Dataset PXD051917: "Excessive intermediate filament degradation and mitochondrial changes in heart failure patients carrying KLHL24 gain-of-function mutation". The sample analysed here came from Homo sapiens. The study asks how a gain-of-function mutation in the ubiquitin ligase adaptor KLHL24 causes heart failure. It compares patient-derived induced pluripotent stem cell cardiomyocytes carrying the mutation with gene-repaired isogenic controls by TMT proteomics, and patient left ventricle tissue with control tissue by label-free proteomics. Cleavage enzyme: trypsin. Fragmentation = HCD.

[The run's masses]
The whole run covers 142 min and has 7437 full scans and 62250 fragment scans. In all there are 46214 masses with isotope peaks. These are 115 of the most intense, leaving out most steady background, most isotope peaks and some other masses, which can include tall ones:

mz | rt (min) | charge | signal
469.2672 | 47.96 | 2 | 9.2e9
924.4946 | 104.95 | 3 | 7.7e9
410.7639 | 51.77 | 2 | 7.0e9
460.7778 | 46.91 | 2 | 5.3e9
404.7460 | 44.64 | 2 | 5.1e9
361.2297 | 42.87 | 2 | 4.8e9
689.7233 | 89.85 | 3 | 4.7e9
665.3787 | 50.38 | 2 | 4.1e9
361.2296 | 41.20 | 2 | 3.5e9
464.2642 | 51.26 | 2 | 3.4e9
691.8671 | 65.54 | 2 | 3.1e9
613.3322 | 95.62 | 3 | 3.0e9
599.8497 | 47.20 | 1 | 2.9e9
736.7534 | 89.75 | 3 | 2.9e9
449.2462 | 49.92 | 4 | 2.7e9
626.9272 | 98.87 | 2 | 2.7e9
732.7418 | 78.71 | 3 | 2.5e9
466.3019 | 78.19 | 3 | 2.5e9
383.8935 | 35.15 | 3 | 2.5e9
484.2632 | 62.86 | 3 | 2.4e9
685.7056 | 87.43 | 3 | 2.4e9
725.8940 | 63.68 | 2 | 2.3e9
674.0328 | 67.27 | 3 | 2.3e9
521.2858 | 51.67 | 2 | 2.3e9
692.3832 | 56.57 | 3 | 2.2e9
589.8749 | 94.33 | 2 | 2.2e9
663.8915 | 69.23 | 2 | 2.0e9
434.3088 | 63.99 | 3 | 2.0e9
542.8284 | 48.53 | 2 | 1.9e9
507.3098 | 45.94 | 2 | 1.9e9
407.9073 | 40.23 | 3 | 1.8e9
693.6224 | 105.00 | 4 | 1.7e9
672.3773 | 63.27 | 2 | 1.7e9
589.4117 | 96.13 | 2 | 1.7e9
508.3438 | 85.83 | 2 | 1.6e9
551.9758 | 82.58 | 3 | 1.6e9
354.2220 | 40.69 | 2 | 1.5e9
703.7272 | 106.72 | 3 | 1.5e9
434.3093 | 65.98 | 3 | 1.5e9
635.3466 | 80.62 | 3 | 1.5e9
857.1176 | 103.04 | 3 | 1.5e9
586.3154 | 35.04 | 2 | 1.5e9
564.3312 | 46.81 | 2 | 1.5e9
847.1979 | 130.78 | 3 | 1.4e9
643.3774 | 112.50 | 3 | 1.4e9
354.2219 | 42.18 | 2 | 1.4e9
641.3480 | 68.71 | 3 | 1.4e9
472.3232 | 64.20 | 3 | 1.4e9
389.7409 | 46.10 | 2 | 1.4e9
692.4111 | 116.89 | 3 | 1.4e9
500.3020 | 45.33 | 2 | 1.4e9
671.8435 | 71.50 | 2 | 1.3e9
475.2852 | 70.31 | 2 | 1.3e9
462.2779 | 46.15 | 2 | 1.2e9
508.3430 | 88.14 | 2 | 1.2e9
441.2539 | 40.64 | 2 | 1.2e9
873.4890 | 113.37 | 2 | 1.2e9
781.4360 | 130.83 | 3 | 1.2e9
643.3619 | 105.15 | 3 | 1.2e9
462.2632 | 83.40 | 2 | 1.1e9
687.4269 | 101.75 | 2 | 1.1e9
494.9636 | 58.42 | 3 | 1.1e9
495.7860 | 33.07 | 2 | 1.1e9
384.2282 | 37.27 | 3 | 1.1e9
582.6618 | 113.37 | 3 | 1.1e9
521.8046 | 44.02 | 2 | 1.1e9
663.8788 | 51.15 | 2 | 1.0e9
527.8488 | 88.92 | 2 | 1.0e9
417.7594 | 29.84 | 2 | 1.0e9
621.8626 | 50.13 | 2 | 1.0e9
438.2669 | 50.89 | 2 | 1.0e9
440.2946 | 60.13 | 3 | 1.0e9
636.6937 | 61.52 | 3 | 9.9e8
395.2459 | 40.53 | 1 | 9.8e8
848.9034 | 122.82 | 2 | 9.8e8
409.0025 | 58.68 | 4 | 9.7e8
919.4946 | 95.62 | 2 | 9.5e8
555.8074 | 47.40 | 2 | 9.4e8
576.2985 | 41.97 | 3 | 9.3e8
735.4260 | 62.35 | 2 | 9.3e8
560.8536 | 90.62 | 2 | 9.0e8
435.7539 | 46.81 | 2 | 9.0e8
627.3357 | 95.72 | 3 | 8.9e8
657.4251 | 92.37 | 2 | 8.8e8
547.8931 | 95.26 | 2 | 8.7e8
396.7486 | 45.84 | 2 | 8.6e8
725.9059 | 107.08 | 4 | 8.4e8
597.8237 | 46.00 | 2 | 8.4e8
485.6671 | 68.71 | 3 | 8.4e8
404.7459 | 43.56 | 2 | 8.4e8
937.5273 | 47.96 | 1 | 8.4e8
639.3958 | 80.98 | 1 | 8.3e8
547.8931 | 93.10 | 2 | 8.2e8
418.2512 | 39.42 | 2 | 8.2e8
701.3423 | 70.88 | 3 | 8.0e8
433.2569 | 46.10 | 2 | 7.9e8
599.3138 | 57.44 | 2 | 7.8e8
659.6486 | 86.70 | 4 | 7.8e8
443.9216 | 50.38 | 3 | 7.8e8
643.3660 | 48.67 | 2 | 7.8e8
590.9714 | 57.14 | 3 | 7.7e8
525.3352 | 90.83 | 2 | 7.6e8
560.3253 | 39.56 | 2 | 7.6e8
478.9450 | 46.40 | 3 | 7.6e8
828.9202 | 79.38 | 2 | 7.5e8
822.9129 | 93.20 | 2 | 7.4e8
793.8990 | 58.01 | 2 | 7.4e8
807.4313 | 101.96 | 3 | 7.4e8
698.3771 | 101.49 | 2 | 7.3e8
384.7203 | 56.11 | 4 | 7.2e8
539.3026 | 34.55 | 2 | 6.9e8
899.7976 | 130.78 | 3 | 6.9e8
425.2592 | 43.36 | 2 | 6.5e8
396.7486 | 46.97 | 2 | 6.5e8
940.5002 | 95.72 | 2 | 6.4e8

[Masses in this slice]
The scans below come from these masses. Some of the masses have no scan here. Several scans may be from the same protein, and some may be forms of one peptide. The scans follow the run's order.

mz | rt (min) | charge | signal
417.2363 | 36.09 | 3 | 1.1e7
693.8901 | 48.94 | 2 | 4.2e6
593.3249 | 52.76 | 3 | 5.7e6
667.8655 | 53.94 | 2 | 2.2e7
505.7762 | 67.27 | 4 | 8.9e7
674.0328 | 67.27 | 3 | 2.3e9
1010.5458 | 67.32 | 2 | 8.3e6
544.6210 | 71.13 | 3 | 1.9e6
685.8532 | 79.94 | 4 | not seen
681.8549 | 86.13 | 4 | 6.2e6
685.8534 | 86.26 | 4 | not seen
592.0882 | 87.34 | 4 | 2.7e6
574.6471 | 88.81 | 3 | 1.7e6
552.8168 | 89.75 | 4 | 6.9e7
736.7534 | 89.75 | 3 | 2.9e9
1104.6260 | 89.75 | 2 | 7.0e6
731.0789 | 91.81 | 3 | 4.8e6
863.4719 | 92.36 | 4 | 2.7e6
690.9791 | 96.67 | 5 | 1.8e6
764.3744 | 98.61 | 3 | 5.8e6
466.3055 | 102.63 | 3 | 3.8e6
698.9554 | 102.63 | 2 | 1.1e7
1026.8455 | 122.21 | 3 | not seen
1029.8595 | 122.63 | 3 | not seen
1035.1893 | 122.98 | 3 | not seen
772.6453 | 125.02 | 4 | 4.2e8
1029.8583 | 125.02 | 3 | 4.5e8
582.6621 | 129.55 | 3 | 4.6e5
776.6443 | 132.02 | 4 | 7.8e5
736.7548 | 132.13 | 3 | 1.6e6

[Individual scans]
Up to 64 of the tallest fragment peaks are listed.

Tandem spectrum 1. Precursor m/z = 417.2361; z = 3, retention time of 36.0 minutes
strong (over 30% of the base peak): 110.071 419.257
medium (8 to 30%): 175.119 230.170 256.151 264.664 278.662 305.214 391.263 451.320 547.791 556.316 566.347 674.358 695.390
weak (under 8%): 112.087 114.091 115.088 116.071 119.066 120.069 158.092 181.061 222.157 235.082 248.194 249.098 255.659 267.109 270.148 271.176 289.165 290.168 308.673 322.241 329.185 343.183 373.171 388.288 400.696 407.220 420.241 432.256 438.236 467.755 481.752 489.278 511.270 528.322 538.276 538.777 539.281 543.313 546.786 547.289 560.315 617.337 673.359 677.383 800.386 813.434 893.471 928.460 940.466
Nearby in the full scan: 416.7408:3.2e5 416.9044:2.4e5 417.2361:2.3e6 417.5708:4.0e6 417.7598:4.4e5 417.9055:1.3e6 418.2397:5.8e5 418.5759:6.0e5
Call: [TMTpro]-DRGGAGGSLR [fairly confident]
From: Probable proton-coupled zinc antiporter SLC30A3 (SLC30A3, Q99726)
Matched peaks: 175.119 is y1 | 305.214 is whole tag | 674.358 is y8 | 489.278 is y5 | 158.092 is y1-NH3 | 112.087 is R-NH3 immonium | 481.752 is b8^2 | 420.241 is b1 | 560.315 is y6 | 617.337 is y7 | 673.359 is b4-NH3 | 813.434 is y9-NH3 | 432.256 is y4 | 438.236 is b7^2 | 271.176 is y2-NH3 | 308.673 is b3-NH3^2 | 407.220 is y9-NH3^2

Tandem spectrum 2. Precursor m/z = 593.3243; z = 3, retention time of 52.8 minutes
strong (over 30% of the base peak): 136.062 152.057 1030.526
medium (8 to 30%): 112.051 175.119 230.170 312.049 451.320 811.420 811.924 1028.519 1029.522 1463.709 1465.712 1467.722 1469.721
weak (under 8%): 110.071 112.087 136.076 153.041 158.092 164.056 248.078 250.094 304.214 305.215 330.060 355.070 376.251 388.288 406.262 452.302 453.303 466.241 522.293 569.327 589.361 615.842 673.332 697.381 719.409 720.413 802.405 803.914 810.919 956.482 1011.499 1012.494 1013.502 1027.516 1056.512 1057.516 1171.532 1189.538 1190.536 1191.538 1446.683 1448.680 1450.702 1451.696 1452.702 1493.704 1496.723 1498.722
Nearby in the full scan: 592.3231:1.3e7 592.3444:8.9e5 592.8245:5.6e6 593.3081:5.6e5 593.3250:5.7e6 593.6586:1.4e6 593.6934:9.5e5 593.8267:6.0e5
Call: [TMTpro]-TYQTEEDRK[TMTpro] [leaning]
From: Myosin-7 (MYH7, P12883) (or a close relative), if the peptide is right
Matched peaks: 1028.519 is a6 | 451.320 is y1 | 305.215 is whole tag | 136.076 is Y immonium | 406.262 is b1 | 569.327 is b2 | 697.381 is b3 | 112.087 is R-NH3 immonium | 304.214 is y2^2 | 1057.516 is b6 13C | 1056.512 is b6 | 1171.532 is b7

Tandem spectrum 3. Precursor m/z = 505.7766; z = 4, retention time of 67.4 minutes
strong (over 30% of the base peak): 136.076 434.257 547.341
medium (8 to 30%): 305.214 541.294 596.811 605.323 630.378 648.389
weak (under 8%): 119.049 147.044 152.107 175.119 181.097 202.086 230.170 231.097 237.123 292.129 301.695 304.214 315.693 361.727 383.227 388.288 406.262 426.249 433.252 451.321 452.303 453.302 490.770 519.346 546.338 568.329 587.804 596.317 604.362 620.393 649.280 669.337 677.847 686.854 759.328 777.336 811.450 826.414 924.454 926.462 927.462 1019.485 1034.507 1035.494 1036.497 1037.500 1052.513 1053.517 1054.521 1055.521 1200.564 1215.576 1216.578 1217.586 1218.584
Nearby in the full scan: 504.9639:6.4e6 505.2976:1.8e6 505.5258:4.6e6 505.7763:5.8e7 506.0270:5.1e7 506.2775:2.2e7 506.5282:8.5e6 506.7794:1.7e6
Call: [TMTpro]-ELTYQTEEDRK[TMTpro] [confident]
From: Myosin-7 (MYH7, P12883) (or a close relative)
Matched peaks: 136.076 is Y immonium | 434.257 is b1 | 547.341 is b2 | 648.389 is b3 | 630.378 is b3-H2O | 541.294 is y6^2 | 605.323 is y7^2 | 596.811 is y7-NH3^2 | 305.214 is whole tag | 686.854 is y8^2 | 490.770 is y5^2 | 304.214 is y2^2 | 406.262 is a1 | 596.317 is y7-H2O^2 | 519.346 is a2 | 361.727 is y3^2 | 451.321 is y1 | 426.249 is y4^2 | 620.393 is a3 | 292.129 is int. YQ | 811.450 is b4 | 677.847 is y8-H2O^2 | 231.097 is int. TE

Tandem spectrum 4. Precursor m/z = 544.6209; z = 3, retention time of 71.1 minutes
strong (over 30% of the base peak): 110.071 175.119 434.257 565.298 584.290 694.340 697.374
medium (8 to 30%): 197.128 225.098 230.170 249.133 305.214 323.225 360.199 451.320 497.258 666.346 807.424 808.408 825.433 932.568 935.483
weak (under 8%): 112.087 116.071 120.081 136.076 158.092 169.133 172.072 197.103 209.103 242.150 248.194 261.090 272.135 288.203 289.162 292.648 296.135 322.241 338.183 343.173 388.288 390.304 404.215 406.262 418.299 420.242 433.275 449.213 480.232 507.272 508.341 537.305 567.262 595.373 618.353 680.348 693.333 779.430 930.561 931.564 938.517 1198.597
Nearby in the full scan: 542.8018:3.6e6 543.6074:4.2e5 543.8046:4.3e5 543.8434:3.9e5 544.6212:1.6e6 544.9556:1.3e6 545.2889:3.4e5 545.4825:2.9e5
Call: [TMTpro]-EMEIQLSHANR [confident]
From: Myosin-7 (MYH7, P12883) (or a close relative)
Matched peaks: 694.340 is b3 | 110.071 is H immonium | 584.290 is y5 | 434.257 is b1 | 565.298 is b2 | 175.119 is y1 | 697.374 is y6 | 807.424 is b4 | 360.199 is y3 | 825.433 is y7 | 305.214 is whole tag | 497.258 is y4 | 666.346 is a3 | 808.408 is y7-NH3 | 249.133 is y4^2 | 225.098 is int. SH | 935.483 is b5 | 112.087 is R-NH3 immonium | 779.430 is a4 | 296.135 is int. SHA | 242.150 is int. IQ | 209.103 is int. HA | 292.648 is y5^2 | 289.162 is y2 | 938.517 is y8 | 537.305 is a2 | 567.262 is y5-NH3 | 272.135 is y2-NH3 | 158.092 is y1-NH3 | 406.262 is a1 | 343.173 is y3-NH3 | 197.103 is int. SH-CO | 404.215 is y7-H2O^2 | 338.183 is int. LSH | 480.232 is y4-NH3 | 1198.597 is y10 | 261.090 is int. ME | 680.348 is y6-NH3

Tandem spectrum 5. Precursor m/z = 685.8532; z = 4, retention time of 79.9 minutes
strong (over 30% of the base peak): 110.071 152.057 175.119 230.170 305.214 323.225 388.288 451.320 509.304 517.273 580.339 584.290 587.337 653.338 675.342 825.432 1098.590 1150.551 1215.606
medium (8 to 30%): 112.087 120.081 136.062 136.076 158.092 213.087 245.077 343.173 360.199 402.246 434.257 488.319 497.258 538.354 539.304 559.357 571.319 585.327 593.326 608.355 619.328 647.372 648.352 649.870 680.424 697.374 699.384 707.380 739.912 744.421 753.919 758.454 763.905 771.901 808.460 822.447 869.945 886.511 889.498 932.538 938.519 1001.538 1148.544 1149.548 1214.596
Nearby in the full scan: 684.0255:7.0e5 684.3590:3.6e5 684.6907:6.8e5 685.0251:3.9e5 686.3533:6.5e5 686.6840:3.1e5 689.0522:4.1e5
Relative to scan 4, this peptide measures about 1108.54 Da heavier. Shared peaks include scan 4's y1, y3, y4, y5, y6, y7 and y8.
Call: [TMTpro]-K[TMTpro]MEGDLN[Deamidated]EM[Oxidation]EIQLSHANR [tentative] / [TMTpro]-K[TMTpro]M[Oxidation]EGDLN[Deamidated]EMEIQLSHANR [tentative]
The peaks do not settle the modification site.
From: Myosin-7 (MYH7, P12883) (or a close relative)
Matched peaks, taking the likeliest candidate: 175.119 is y1 | 110.071 is H immonium | 305.214 is whole tag | 584.290 is y5 | 825.432 is y7 | 697.374 is y6 | 343.173 is y3-NH3 | 585.327 is b5^2 | 1214.596 is y10 | 763.905 is b8^2 | 112.087 is R-NH3 immonium | 497.258 is y4 | 938.519 is y8 | 158.092 is y1-NH3 | 360.199 is y3 | 699.384 is b7^2

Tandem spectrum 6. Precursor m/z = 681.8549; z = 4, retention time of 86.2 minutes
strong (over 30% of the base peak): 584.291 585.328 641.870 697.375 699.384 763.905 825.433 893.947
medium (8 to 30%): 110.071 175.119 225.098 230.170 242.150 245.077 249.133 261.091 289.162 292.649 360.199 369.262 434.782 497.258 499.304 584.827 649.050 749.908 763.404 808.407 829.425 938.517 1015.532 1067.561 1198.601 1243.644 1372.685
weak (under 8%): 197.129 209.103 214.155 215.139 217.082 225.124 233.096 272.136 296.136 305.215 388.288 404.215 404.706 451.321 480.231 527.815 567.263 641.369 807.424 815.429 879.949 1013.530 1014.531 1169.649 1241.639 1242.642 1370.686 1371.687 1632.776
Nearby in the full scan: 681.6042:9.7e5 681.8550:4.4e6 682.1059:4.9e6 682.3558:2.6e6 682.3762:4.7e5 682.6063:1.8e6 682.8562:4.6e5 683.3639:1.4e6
Relative to scan 4, this peptide measures about 1092.55 Da heavier. Recurring here: that scan's y4, y4^2, y5, y5^2, y6, y7, y8 and y10.
Call: [TMTpro]-K[TMTpro]MEGDLN[Deamidated]EMEIQLSHANR [confident]
From: Myosin-7 (MYH7, P12883) (or a close relative)
Matched peaks: 763.905 is b8^2 | 585.328 is b5^2 | 699.384 is b7^2 | 584.291 is y5 | 697.375 is y6 | 825.433 is y7 | 641.870 is b6^2 | 893.947 is b10^2 | 110.071 is H immonium | 360.199 is y3 | 497.258 is y4 | 938.517 is y8 | 829.425 is b9^2 | 175.119 is y1 | 808.407 is y7-NH3 | 499.304 is b3^2 | 261.091 is int. ME | 1067.561 is y9 | 225.098 is int. SH | 434.782 is b2^2 | 249.133 is y4^2 | 369.262 is b1^2 | 245.077 is int. N[Deamidated]E | 1198.601 is y10 | 242.150 is int. IQ | 292.649 is y5^2 | 289.162 is y2 | 404.706 is y7-NH3^2 | 233.096 is int. ME-CO | 527.815 is b4^2 | 807.424 is y7-H2O | 305.215 is whole tag | 404.215 is y7-H2O^2 | 567.263 is y5-NH3 | 480.231 is y4-NH3 | 217.082 is int. N[Deamidated]E-CO | 209.103 is int. HA | 296.136 is int. SHA | 1169.649 is b5 | 272.136 is y2-NH3 | 214.155 is int. IQ-CO

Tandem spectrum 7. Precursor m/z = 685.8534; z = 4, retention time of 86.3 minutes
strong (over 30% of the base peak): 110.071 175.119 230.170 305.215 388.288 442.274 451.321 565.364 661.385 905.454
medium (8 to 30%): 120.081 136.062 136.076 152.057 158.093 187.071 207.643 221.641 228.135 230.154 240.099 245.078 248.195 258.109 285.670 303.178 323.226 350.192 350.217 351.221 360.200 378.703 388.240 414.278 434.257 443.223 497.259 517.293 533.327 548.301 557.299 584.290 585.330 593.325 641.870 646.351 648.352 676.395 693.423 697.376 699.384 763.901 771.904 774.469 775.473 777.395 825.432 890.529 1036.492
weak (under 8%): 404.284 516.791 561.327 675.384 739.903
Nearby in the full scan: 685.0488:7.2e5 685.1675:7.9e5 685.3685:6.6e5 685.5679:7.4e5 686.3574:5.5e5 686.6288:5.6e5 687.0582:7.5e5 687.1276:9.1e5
Against scan 6, this peptide measures about 15.99 Da heavier. Recurring here: scan 6's b7^2, b8^2, y1, y3, y4, y5, y6 and y7.
Call: [TMTpro]-K[TMTpro]MEGDLN[Deamidated]EM[Oxidation]EIQLSHANR [confident]
From: Myosin-7 (MYH7, P12883) (or a close relative)
Matched peaks: 110.071 is H immonium | 305.215 is whole tag | 175.119 is y1 | 584.290 is y5 | 825.432 is y7 | 585.330 is b5^2 | 697.376 is y6 | 763.901 is b8^2 | 699.384 is b7^2 | 641.870 is b6^2 | 360.200 is y3 | 497.259 is y4 | 158.093 is y1-NH3

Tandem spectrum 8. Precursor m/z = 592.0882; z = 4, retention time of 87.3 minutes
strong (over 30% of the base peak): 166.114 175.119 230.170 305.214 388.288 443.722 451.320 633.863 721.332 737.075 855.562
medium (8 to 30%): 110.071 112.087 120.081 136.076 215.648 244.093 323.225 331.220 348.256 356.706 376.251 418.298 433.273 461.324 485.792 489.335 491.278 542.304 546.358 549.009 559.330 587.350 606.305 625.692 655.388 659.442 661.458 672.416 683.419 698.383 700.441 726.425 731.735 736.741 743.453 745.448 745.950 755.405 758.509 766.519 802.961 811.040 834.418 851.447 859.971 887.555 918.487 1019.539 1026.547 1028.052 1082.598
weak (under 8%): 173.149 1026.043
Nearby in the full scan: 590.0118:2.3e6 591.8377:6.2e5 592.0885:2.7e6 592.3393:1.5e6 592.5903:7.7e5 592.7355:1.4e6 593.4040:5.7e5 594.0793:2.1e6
Call: [TMTpro]-AN[Deamidated]DDLK[TMTpro]ENIAIVERR [confident]
From: Myosin-7 (MYH7, P12883) (or a close relative)
Matched peaks: 175.119 is y1 | 721.332 is b4 | 305.214 is whole tag | 166.114 is y2^2 | 633.863 is b6^2 | 726.425 is y6-NH3 | 376.251 is b1 | 755.405 is b8^2 | 743.453 is y6 | 112.087 is R-NH3 immonium | 491.278 is b2 | 698.383 is b7^2 | 606.305 is b3 | 559.330 is y4 | 331.220 is y2 | 672.416 is y5 | 587.350 is y12^3 | 655.388 is y5-NH3 | 542.304 is y4-NH3 | 625.692 is y13^3 | 549.009 is y11^3 | 348.256 is a1 | 834.418 is b5 | 244.093 is int. EN | 485.792 is y8^2 | 1082.598 is y9-NH3

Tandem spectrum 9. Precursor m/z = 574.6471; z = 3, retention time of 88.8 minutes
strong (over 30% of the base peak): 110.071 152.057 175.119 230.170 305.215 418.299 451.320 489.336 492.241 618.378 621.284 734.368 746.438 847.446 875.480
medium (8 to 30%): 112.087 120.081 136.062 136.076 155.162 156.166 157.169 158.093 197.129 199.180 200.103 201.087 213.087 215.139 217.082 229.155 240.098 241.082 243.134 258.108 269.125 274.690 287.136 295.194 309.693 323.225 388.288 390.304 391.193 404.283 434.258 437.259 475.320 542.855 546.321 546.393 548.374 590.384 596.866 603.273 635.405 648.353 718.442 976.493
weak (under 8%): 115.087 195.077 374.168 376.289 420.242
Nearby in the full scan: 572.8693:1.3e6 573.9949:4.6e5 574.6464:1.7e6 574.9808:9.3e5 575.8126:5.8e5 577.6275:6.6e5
Call: [TMTpro]-LAEQELIETSER [confident]
From: Myosin-7 (MYH7, P12883) (or a close relative)
Matched peaks: 418.299 is b1 | 489.336 is b2 | 621.284 is y5 | 618.378 is b3 | 734.368 is y6 | 175.119 is y1 | 305.215 is whole tag | 875.480 is b5 | 492.241 is y4 | 746.438 is b4 | 847.446 is y7 | 243.134 is int. EL | 390.304 is a1 | 240.098 is int. EQ-H2O | 215.139 is int. EL-CO | 603.273 is y5-H2O | 258.108 is int. EQ | 158.093 is y1-NH3 | 976.493 is y8 | 201.087 is int. AE | 112.087 is R-NH3 immonium | 391.193 is y3 | 718.442 is a4 | 590.384 is a3 | 287.136 is y2-NH3 | 217.082 is int. SE | 374.168 is y3-NH3

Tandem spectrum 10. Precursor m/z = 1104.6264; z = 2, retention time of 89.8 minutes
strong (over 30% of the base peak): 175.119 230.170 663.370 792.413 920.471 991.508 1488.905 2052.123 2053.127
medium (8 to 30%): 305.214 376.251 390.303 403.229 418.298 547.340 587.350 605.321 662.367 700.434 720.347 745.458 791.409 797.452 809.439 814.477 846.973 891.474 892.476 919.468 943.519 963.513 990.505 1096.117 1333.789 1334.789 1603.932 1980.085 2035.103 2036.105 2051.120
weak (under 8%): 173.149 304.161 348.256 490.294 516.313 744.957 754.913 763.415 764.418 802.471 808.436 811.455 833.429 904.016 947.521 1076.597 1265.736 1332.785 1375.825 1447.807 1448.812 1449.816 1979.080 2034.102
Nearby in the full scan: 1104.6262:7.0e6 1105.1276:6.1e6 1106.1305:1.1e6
Call: [TMTpro]-ANDDLK[TMTpro]ENIAIVER [confident]
From: Myosin-7 (MYH7, P12883) (or a close relative)
Matched peaks: 175.119 is y1 | 1488.905 is y10 | 305.214 is whole tag | 814.477 is y7 | 720.347 is b4 | 376.251 is b1 | 1603.932 is y11 | 605.321 is b3 | 587.350 is y5 | 846.973 is b10^2 | 797.452 is y7-NH3 | 403.229 is y3 | 943.519 is y8 | 745.458 is y10^2 13C | 1096.117 is prec-NH3^2 | 700.434 is y6 | 348.256 is a1 | 744.957 is y10^2 | 516.313 is y4 | 490.294 is b2 | 811.455 is b9^2 | 754.913 is b8^2 | 1375.825 is y9 | 833.429 is b5 | 802.471 is y11^2 | 304.161 is y2 | 1265.736 is b6

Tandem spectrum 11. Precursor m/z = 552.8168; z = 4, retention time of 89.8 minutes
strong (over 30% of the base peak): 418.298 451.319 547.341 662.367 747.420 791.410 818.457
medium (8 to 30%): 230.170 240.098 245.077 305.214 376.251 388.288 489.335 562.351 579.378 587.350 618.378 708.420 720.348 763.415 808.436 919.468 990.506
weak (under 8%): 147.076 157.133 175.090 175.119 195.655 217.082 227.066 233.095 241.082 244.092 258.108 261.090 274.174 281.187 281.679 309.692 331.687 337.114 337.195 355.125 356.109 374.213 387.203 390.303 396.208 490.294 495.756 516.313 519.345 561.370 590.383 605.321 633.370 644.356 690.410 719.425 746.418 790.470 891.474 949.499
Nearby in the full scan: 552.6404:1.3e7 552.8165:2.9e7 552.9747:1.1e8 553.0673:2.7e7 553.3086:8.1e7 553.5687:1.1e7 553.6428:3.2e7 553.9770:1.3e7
The same neutral mass as scan 10, at another charge and at about the same time. The peaks in common include that scan's b1, b2, b3, b4, y1, y4 and y5.
Call: [TMTpro]-ANDDLK[TMTpro]ENIAIVER [fairly confident]
From: Myosin-7 (MYH7, P12883) (or a close relative)
Matched peaks: 305.214 is whole tag | 376.251 is b1 | 720.348 is b4 | 587.350 is y5 | 175.119 is y1 | 516.313 is y4 | 633.370 is b6^2 | 605.321 is b3 | 490.294 is b2
Probably mixed in: [TMTpro]-ALEEAMEQK[TMTpro]/3 at m/z 552.98, with 451.319 is y1 | 489.335 is b2 | 579.378 is y2 | 618.378 is b3 | 708.420 is y3 | 747.420 is b4 | 818.457 is b5 | 949.499 is b6

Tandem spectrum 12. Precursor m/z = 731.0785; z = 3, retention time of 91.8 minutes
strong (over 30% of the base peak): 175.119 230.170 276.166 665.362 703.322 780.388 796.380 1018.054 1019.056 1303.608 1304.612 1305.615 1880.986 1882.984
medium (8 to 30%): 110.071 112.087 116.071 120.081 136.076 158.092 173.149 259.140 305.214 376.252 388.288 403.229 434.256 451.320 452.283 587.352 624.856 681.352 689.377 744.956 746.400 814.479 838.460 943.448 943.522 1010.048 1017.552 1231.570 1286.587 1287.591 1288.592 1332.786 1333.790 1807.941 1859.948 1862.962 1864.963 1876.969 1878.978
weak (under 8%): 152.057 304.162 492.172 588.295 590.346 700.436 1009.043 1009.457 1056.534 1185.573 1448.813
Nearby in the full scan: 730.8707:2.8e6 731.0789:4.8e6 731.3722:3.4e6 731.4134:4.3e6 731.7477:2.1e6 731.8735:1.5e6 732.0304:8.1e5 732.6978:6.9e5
Against scan 11, this peptide measures about 17.02 Da lighter. Shared peaks include scan 11's b1, y1 and y5. Moved by the same mass, divided by the ion's charge: that scan's b3 to 588.295, b4 to 703.322, b6^2 to 624.856.
Call: [TMTpro]-AN[Ammonia-loss]DDLK[TMTpro]ENIAIVER [leaning]
From: Myosin-7 (MYH7, P12883) (or a close relative), if the peptide is right
Matched peaks: 175.119 is y1 | 703.322 is b4 | 305.214 is whole tag | 746.400 is b8^2 | 158.092 is y1-NH3 | 814.479 is y7 | 624.856 is b6^2 | 838.460 is b10^2 | 943.522 is y8 | 744.956 is y10^2 | 587.352 is y5 | 112.087 is R-NH3 immonium | 689.377 is b7^2 | 403.229 is y3 | 376.252 is b1 | 304.162 is y2 | 588.295 is b3 | 700.436 is y6

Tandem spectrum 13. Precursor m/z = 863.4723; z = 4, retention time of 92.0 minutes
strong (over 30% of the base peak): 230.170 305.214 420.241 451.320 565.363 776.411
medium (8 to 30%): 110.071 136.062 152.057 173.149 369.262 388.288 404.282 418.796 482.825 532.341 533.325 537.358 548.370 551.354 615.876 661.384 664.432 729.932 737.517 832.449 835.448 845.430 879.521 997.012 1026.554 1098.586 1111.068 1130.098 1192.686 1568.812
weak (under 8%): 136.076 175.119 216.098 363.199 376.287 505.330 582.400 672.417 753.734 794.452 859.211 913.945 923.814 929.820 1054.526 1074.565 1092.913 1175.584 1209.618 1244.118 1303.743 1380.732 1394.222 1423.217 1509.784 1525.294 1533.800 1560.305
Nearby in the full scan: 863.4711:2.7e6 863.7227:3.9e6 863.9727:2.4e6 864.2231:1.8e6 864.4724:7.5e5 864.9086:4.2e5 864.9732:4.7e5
Call: [TMTpro]-K[TMTpro]VQHELDEAEERADIAESQVNK[TMTpro] [confident]
From: Myosin-7 (MYH7, P12883) (or a close relative)
Matched peaks: 565.363 is y2 | 451.320 is y1 | 305.214 is whole tag | 482.825 is b3^2 | 615.876 is b5^2 | 664.432 is y3 | 110.071 is H immonium | 729.932 is b7^2 | 551.354 is b4^2 | 879.521 is y5 | 997.012 is y15^2 | 369.262 is b1^2 | 418.796 is b2^2 | 1111.068 is y17^2 | 1130.098 is b14^2 | 737.517 is b1 | 1192.686 is y8 | 832.449 is y12^2 | 859.211 is prec-NH3^4 | 753.734 is b14^3 | 1394.222 is b19^2 | 1054.526 is y16^2 | 672.417 is b6^2 | 794.452 is b8^2 | 1244.118 is y19^2 | 929.820 is b19^3 | 1175.584 is y18^2

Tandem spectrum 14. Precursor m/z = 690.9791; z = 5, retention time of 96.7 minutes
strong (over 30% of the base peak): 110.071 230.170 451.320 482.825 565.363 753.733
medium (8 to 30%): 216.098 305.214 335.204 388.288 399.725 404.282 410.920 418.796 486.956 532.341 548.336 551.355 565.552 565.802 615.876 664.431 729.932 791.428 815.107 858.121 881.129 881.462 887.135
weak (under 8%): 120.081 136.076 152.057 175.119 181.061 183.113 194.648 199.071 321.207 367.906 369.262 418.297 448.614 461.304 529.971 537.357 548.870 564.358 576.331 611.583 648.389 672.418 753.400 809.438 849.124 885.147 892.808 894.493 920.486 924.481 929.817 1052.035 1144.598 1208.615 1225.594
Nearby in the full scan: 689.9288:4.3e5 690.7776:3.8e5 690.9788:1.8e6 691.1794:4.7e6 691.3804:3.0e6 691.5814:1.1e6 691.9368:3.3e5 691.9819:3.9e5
The same neutral mass as scan 13, at another charge, but 5 min later. The peaks in common include that scan's b5^2, b6^2, b7^2, b14^3, b19^3, y1, y2 and y3.
Call: [TMTpro]-K[TMTpro]VQHELDEAEERADIAESQVNK[TMTpro] [confident]
From: Myosin-7 (MYH7, P12883) (or a close relative)
Matched peaks: 565.363 is y2 | 110.071 is H immonium | 451.320 is y1 | 753.733 is b14^3 | 482.825 is b3^2 | 858.121 is b17^3 | 305.214 is whole tag | 815.107 is b16^3 | 664.431 is y3 | 410.920 is b5^3 | 791.428 is b15^3 | 551.355 is b4^2 | 615.876 is b5^2 | 729.932 is b7^2 | 548.336 is y2-NH3 | 216.098 is int. SQ | 486.956 is b7^3 | 887.135 is b18^3 | 418.796 is b2^2 | 367.906 is b4^3 | 529.971 is b8^3 | 369.262 is b1^2 | 448.614 is b6^3 | 894.493 is b10^2 | 929.817 is b19^3 | 672.418 is b6^2

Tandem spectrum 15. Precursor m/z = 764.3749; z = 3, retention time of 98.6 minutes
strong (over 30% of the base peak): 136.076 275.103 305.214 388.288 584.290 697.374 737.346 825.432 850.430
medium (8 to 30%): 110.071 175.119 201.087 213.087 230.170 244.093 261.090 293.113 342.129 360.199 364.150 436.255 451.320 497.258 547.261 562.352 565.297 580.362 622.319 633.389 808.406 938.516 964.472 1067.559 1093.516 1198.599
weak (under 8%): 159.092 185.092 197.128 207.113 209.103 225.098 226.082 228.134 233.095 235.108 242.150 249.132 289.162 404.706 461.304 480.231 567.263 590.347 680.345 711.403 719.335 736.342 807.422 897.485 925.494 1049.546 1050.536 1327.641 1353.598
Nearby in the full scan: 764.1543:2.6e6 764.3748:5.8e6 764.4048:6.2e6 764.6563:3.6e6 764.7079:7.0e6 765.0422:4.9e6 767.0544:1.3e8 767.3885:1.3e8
Compared with scan 4, the neutral mass is about 659.26 Da heavier. Recurring here: that scan's y3, y4, y4^2, y5, y6, y7, y8 and y10. Moved by the same mass: that scan's b1 to 1093.516 (b7 here), b3 to 1353.598 (b9 here).
Call: [TMTpro]-MEGDLNEMEIQLSHANR [confident]
From: Myosin-7 (MYH7, P12883) (or a close relative)
Matched peaks: 737.346 is b4 | 305.214 is whole tag | 850.430 is b5 | 825.432 is y7 | 584.290 is y5 | 697.374 is y6 | 938.516 is y8 | 1067.559 is y9 | 964.472 is b6 | 1093.516 is b7 | 436.255 is b1 | 565.297 is b2 | 497.258 is y4 | 360.199 is y3 | 110.071 is H immonium | 244.093 is int. NE | 1198.599 is y10 | 175.119 is y1 | 622.319 is b3 | 808.406 is y7-NH3 | 261.090 is int. EM | 1353.598 is b9 | 226.082 is int. NE-H2O | 228.134 is int. LN | 225.098 is int. SH | 567.263 is y5-NH3 | 289.162 is y2 | 480.231 is y4-NH3 | 719.335 is b4-H2O | 1049.546 is y9-H2O | 249.132 is y4^2 | 807.422 is y7-H2O | 404.706 is y7-NH3^2 | 1050.536 is y9-NH3 | 233.095 is int. EM-CO | 242.150 is int. IQ | 1327.641 is y11 | 680.345 is y6-NH3 | 209.103 is int. HA

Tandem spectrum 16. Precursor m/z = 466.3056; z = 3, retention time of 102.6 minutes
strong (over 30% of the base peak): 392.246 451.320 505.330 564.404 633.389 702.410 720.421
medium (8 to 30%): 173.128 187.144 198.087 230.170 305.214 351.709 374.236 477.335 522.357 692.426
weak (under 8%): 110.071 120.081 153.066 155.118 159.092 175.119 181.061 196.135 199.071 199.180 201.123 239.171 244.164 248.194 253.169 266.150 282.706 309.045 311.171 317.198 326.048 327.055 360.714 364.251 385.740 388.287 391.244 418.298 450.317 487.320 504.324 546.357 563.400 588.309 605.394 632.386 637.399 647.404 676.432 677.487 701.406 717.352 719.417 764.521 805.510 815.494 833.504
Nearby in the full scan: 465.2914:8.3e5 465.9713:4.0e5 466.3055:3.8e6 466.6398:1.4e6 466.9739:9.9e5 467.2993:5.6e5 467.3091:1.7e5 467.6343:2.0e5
Call: [TMTpro]-SLQSLLK[TMTpro] [fairly confident] / [TMTpro]-SLQSLIK[TMTpro] [doubtful]
Mass alone cannot separate the I and L versions.
From: Myosin-7 (MYH7, P12883) (or a close relative)
Matched peaks, taking the likeliest candidate: 451.320 is y1 | 505.330 is b2 | 392.246 is b1 | 564.404 is y2 | 702.410 is b4-H2O | 720.421 is b4 | 633.389 is b3 | 305.214 is whole tag | 477.335 is a2 | 173.128 is int. SL-CO | 692.426 is a4 | 487.320 is b2-H2O | 764.521 is y4 | 605.394 is a3 | 677.487 is y3 | 364.251 is a1 | 815.494 is b5-H2O | 833.504 is b5 | 805.510 is a5 | 282.706 is y2^2 | 201.123 is int. SL

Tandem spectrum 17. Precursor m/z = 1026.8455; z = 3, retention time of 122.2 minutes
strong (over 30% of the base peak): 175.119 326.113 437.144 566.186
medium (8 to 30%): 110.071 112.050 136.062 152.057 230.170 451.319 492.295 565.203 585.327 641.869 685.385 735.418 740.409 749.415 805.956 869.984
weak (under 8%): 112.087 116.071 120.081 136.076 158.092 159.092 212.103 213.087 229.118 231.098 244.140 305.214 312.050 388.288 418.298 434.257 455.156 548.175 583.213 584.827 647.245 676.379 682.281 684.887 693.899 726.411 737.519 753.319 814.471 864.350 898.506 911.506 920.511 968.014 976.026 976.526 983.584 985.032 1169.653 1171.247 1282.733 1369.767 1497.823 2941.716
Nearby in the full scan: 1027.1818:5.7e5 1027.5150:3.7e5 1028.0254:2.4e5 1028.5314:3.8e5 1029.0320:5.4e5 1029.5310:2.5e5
Call: [TMTpro]-K[TMTpro]MDADLSQLQTEVEEAVQEC[Trioxidation]R [fairly confident]
From: Myosin-7 (MYH7, P12883)
Matched peaks: 175.119 is y1 | 566.186 is y4-NH3 | 326.113 is y2 | 437.144 is y3-H2O | 749.415 is b8^2 | 565.203 is y4-H2O | 585.327 is b5^2 | 805.956 is b9^2 | 492.295 is b3^2 | 869.984 is b10^2 | 740.409 is b8-H2O^2 | 685.385 is b7^2 | 641.869 is b6^2 | 583.213 is y4 | 682.281 is y5 | 911.506 is b11-H2O^2 | 976.526 is b12-NH3^2 | 305.214 is whole tag | 676.379 is b7-H2O^2 | 1169.653 is b5 | 455.156 is y3 | 213.087 is int. TE-H2O | 920.511 is b11^2 | 985.032 is b12^2 | 158.092 is y1-NH3 | 1282.733 is b6 | 983.584 is b3 | 1497.823 is b8 | 753.319 is y6 | 1369.767 is b7 | 229.118 is int. DL | 112.087 is R-NH3 immonium | 737.519 is b1 | 231.098 is int. TE | 864.350 is y7-H2O | 976.026 is b12-H2O^2

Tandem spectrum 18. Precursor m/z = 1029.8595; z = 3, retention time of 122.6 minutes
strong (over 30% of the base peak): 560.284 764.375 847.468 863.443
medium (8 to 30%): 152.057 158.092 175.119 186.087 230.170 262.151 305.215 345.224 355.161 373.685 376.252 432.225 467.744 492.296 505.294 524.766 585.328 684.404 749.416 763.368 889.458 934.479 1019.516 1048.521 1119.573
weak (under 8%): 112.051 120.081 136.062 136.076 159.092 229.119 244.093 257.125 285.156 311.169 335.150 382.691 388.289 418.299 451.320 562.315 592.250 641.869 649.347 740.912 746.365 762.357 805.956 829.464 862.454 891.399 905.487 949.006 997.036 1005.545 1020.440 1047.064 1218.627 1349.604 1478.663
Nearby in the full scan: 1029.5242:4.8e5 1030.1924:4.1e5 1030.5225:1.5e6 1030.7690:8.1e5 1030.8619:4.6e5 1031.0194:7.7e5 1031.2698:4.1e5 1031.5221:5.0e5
Compared with scan 17, the neutral mass is about 9.04 Da heavier. Recurring here: that scan's b3^2, b5^2, b6^2, b8^2, b9^2 and y1. Moved by the same mass: scan 17's y2 to 335.150, y4 to 592.250, y6 to 762.357.
Call: [TMTpro]-K[TMTpro]MDADLSQLQTEVEEAVQEC[Carbamidomethyl]R [confident]
From: Myosin-7 (MYH7, P12883)
Matched peaks: 175.119 is y1 | 492.296 is b3^2 | 585.328 is b5^2 | 749.416 is b8^2 | 305.215 is whole tag | 158.092 is y1-NH3 | 1349.604 is y11 | 762.357 is y6 | 335.150 is y2 | 1020.440 is y8 | 641.869 is b6^2 | 891.399 is y7 | 592.250 is y4 | 805.956 is b9^2

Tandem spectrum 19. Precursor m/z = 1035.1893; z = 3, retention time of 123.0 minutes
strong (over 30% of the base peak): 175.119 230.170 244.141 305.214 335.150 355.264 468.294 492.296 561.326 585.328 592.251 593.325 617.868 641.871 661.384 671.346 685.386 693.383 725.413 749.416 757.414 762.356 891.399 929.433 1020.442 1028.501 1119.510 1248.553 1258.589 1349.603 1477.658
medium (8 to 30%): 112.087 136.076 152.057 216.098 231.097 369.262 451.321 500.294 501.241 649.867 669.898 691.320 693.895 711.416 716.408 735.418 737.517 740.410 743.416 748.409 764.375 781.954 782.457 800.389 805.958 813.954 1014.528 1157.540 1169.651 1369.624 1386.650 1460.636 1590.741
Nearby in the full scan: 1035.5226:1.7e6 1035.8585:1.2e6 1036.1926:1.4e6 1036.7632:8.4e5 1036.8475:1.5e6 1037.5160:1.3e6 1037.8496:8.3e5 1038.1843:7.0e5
Relative to scan 18, the neutral mass is about 15.99 Da heavier. Recurring here: scan 18's y1, y2, y4, y6, y7, y8 and y11. Shifted by that mass, divided by the ion's charge: that scan's b3^2 to 500.294, b5^2 to 593.325, b6^2 to 649.867, b8^2 to 757.414, b9^2 to 813.954.
Call: [TMTpro]-K[TMTpro]M[Oxidation]DADLSQLQTEVEEAVQEC[Carbamidomethyl]R [confident]
From: Myosin-7 (MYH7, P12883)
Matched peaks: 1349.603 is y11 | 175.119 is y1 | 1020.442 is y8 | 593.325 is b5^2 | 1119.510 is y9 | 762.356 is y6 | 891.399 is y7 | 335.150 is y2 | 757.414 is b8^2 | 1248.553 is y10 | 1477.658 is y12 | 592.251 is y4 | 305.214 is whole tag | 693.383 is b7^2 | 500.294 is b3^2 | 1460.636 is y12-NH3 | 813.954 is b9^2 | 112.087 is R-NH3 immonium | 748.409 is b8-H2O^2 | 1590.741 is y13 | 649.867 is b6^2 | 737.517 is b1 | 691.320 is y5 | 369.262 is b1^2

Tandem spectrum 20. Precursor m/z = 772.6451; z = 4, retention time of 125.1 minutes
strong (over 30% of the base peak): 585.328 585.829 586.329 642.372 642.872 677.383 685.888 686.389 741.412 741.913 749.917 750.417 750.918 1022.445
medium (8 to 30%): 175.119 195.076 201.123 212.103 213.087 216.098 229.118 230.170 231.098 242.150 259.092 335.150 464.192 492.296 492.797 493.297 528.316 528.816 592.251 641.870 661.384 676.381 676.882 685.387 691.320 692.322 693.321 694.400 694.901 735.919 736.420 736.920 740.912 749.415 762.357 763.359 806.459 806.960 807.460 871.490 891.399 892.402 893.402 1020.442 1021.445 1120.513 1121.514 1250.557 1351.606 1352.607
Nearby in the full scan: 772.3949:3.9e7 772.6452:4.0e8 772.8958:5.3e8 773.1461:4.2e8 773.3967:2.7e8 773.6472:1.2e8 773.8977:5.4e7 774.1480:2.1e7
The same neutral mass as scan 18, at another charge, but 2 min later. Shared peaks include that scan's b6^2, b8^2, y1, y2, y4, y6, y7 and y8.
Call: [TMTpro]-K[TMTpro]MDADLSQLQTEVEEAVQEC[Carbamidomethyl]R [confident]
From: Myosin-7 (MYH7, P12883)
Matched peaks: 585.328 is b5^2 | 335.150 is y2 | 175.119 is y1 | 493.297 is b3^2 13C2 | 492.797 is b3^2 13C | 592.251 is y4 | 492.296 is b3^2 | 749.415 is b8^2 | 641.870 is b6^2 | 691.320 is y5 | 762.357 is y6 | 685.387 is b7^2 | 1020.442 is y8 | 891.399 is y7 | 676.381 is b7-H2O^2 | 464.192 is y3

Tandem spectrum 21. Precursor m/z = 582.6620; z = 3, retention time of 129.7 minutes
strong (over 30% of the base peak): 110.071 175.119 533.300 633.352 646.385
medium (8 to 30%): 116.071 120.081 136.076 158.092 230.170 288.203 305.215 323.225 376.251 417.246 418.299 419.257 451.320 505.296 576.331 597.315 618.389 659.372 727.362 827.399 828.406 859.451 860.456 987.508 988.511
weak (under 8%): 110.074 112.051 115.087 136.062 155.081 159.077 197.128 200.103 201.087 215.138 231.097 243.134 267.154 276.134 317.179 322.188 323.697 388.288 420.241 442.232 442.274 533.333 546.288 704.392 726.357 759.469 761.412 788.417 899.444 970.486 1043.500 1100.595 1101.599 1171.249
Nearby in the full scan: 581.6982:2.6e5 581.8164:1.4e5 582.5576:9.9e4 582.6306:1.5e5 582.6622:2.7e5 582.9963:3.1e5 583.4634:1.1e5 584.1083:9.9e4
Call: [TMTpro]-NNLLQAELEELR [confident]
From: Myosin-7 (MYH7, P12883) (or a close relative)
Matched peaks: 533.300 is b2 | 646.385 is b3 | 175.119 is y1 | 419.257 is b1 | 288.203 is y2 | 618.389 is a3 | 305.215 is whole tag | 659.372 is y5 | 859.451 is y7 | 158.092 is y1-NH3 | 988.511 is y8 13C | 987.508 is y8 | 417.246 is y3 | 759.469 is b4 | 970.486 is y8-NH3 | 788.417 is y6 | 243.134 is int. EL | 200.103 is int. QA | 546.288 is y4 | 201.087 is int. AE | 1101.599 is y9 13C | 1100.595 is y9 | 442.232 is int. LQAE | 215.138 is int. EL-CO

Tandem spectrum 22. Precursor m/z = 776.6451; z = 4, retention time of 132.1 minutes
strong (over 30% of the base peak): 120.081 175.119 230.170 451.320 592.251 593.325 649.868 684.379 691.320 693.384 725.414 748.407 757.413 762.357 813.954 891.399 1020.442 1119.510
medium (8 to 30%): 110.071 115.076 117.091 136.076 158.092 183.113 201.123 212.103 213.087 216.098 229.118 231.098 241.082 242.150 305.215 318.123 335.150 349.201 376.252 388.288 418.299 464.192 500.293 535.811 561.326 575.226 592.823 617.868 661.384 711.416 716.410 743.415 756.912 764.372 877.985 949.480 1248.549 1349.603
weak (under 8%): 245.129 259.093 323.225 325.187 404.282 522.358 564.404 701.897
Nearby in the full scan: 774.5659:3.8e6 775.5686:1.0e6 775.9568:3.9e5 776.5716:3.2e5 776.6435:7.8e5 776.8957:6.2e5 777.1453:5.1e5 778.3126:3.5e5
Same neutral mass as scan 19, at another charge, but 9 min later. Shared peaks include that scan's y4, y5, y6, y7, y8, y9, y10 and y11.
Call: [TMTpro]-K[TMTpro]M[Oxidation]DADLSQLQTEVEEAVQEC[Carbamidomethyl]R [confident]
From: Myosin-7 (MYH7, P12883)
Matched peaks: 593.325 is b5^2 | 757.413 is b8^2 | 649.868 is b6^2 | 1020.442 is y8 | 693.384 is b7^2 | 762.357 is y6 | 175.119 is y1 | 748.407 is b8-H2O^2 | 891.399 is y7 | 813.954 is b9^2 | 1119.510 is y9 | 691.320 is y5 | 592.251 is y4 | 684.379 is b7-H2O^2 | 335.150 is y2 | 500.293 is b3^2 | 1349.603 is y11 | 305.215 is whole tag | 231.098 is int. TE | 201.123 is int. LS | 229.118 is int. DL | 464.192 is y3 | 535.811 is b4^2 | 213.087 is int. TE-H2O | 216.098 is int. SQ | 158.092 is y1-NH3 | 877.985 is b10^2 | 1248.549 is y10 | 241.082 is int. EE-H2O | 242.150 is int. QL | 183.113 is int. LS-H2O | 575.226 is y4-NH3 | 318.123 is y2-NH3 | 259.093 is int. EE

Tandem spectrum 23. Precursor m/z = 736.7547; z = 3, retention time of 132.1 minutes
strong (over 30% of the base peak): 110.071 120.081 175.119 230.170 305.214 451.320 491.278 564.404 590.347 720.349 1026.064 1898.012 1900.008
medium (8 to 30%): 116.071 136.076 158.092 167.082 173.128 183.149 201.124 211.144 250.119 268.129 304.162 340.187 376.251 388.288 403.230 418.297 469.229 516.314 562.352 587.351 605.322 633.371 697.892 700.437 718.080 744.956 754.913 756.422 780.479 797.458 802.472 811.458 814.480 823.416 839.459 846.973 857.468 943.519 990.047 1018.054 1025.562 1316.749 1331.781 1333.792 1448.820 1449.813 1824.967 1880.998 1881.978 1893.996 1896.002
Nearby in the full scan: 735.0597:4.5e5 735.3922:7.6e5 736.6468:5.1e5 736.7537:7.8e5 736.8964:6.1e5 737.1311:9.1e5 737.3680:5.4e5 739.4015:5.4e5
The same neutral mass as scan 10, at another charge, but 42 min later. Recurring here: scan 10's y3, y4, y5, y6, y7, y8, y10^2 and y11^2.
Call: [TMTpro]-ANDDLK[TMTpro]ENIAIVER [confident]
From: Myosin-7 (MYH7, P12883) (or a close relative)
Matched peaks: 175.119 is y1 | 305.214 is whole tag | 720.349 is b4 | 754.913 is b8^2 | 814.480 is y7 | 744.956 is y10^2 | 376.251 is b1 | 846.973 is b10^2 | 587.351 is y5 | 943.519 is y8 | 304.162 is y2 | 605.322 is b3 | 802.472 is y11^2 | 158.092 is y1-NH3 | 811.458 is b9^2 | 700.437 is y6 | 403.230 is y3 | 797.458 is y7-NH3 | 633.371 is b6^2 | 697.892 is b7^2 | 516.314 is y4

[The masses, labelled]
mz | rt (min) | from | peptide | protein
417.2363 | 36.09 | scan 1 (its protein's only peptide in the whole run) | [TMTpro]-DRGGAGGSLR | SLC30A3 (rests on one peptide)
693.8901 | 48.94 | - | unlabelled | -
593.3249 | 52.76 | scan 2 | [TMTpro]-TYQTEEDRK[TMTpro] (uncertain) | MYH7 (or a close relative), if the peptide is right
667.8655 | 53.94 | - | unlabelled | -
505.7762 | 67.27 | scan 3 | [TMTpro]-ELTYQTEEDRK[TMTpro] | MYH7 (or a close relative)
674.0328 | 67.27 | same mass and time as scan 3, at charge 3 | [TMTpro]-ELTYQTEEDRK[TMTpro] | MYH7 (or a close relative)
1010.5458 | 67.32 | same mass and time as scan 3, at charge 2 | [TMTpro]-ELTYQTEEDRK[TMTpro] | MYH7 (or a close relative)
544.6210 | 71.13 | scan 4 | [TMTpro]-EMEIQLSHANR | MYH7 (or a close relative)
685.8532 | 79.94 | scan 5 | [TMTpro]-K[TMTpro]MEGDLN[Deamidated]EM[Oxidation]EIQLSHANR (site uncertain) | MYH7 (or a close relative)
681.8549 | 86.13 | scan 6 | [TMTpro]-K[TMTpro]MEGDLN[Deamidated]EMEIQLSHANR | MYH7 (or a close relative)
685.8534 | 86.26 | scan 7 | [TMTpro]-K[TMTpro]MEGDLN[Deamidated]EM[Oxidation]EIQLSHANR | MYH7 (or a close relative)
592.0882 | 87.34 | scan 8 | [TMTpro]-AN[Deamidated]DDLK[TMTpro]ENIAIVERR | MYH7 (or a close relative)
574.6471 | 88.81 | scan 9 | [TMTpro]-LAEQELIETSER | MYH7 (or a close relative)
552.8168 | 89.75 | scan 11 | [TMTpro]-ANDDLK[TMTpro]ENIAIVER | MYH7 (or a close relative)
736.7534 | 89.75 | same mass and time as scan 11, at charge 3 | [TMTpro]-ANDDLK[TMTpro]ENIAIVER | MYH7 (or a close relative)
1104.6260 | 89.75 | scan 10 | [TMTpro]-ANDDLK[TMTpro]ENIAIVER | MYH7 (or a close relative)
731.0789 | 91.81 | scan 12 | [TMTpro]-AN[Ammonia-loss]DDLK[TMTpro]ENIAIVER (uncertain) | MYH7 (or a close relative), if the peptide is right
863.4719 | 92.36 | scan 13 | [TMTpro]-K[TMTpro]VQHELDEAEERADIAESQVNK[TMTpro] | MYH7 (or a close relative)
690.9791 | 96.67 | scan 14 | [TMTpro]-K[TMTpro]VQHELDEAEERADIAESQVNK[TMTpro] | MYH7 (or a close relative)
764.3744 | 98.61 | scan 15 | [TMTpro]-MEGDLNEMEIQLSHANR | MYH7 (or a close relative)
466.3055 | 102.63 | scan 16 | [TMTpro]-SLQSLLK[TMTpro] | MYH7 (or a close relative)
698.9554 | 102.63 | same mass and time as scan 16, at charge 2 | [TMTpro]-SLQSLLK[TMTpro] | MYH7 (or a close relative)
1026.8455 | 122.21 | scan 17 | [TMTpro]-K[TMTpro]MDADLSQLQTEVEEAVQEC[Trioxidation]R | MYH7
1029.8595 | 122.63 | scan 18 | [TMTpro]-K[TMTpro]MDADLSQLQTEVEEAVQEC[Carbamidomethyl]R | MYH7
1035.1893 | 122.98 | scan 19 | [TMTpro]-K[TMTpro]M[Oxidation]DADLSQLQTEVEEAVQEC[Carbamidomethyl]R | MYH7
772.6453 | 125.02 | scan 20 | [TMTpro]-K[TMTpro]MDADLSQLQTEVEEAVQEC[Carbamidomethyl]R | MYH7
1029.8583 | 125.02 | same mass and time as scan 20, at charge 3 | [TMTpro]-K[TMTpro]MDADLSQLQTEVEEAVQEC[Carbamidomethyl]R | MYH7
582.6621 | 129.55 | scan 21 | [TMTpro]-NNLLQAELEELR | MYH7 (or a close relative)
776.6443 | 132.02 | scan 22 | [TMTpro]-K[TMTpro]M[Oxidation]DADLSQLQTEVEEAVQEC[Carbamidomethyl]R | MYH7
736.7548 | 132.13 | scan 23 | [TMTpro]-ANDDLK[TMTpro]ENIAIVER | MYH7 (or a close relative)

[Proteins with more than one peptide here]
- Scans 3, 4, 5, 6, 7, 8, 9, 10, 11, 13, 14, 15, 16, 17, 18, 19, 20, 21, 22 and 23: 11 peptides of Myosin-7 (MYH7, P12883). These scans cover residues 1617-1634, 1645-1651, 1663-1689, 1701-1712, 1729-1749, 1849-1859 and 1898-1919 of its 1935 residues. 10 of the peptides could also come from a close relative. Scans 2 and 12 may belong here too.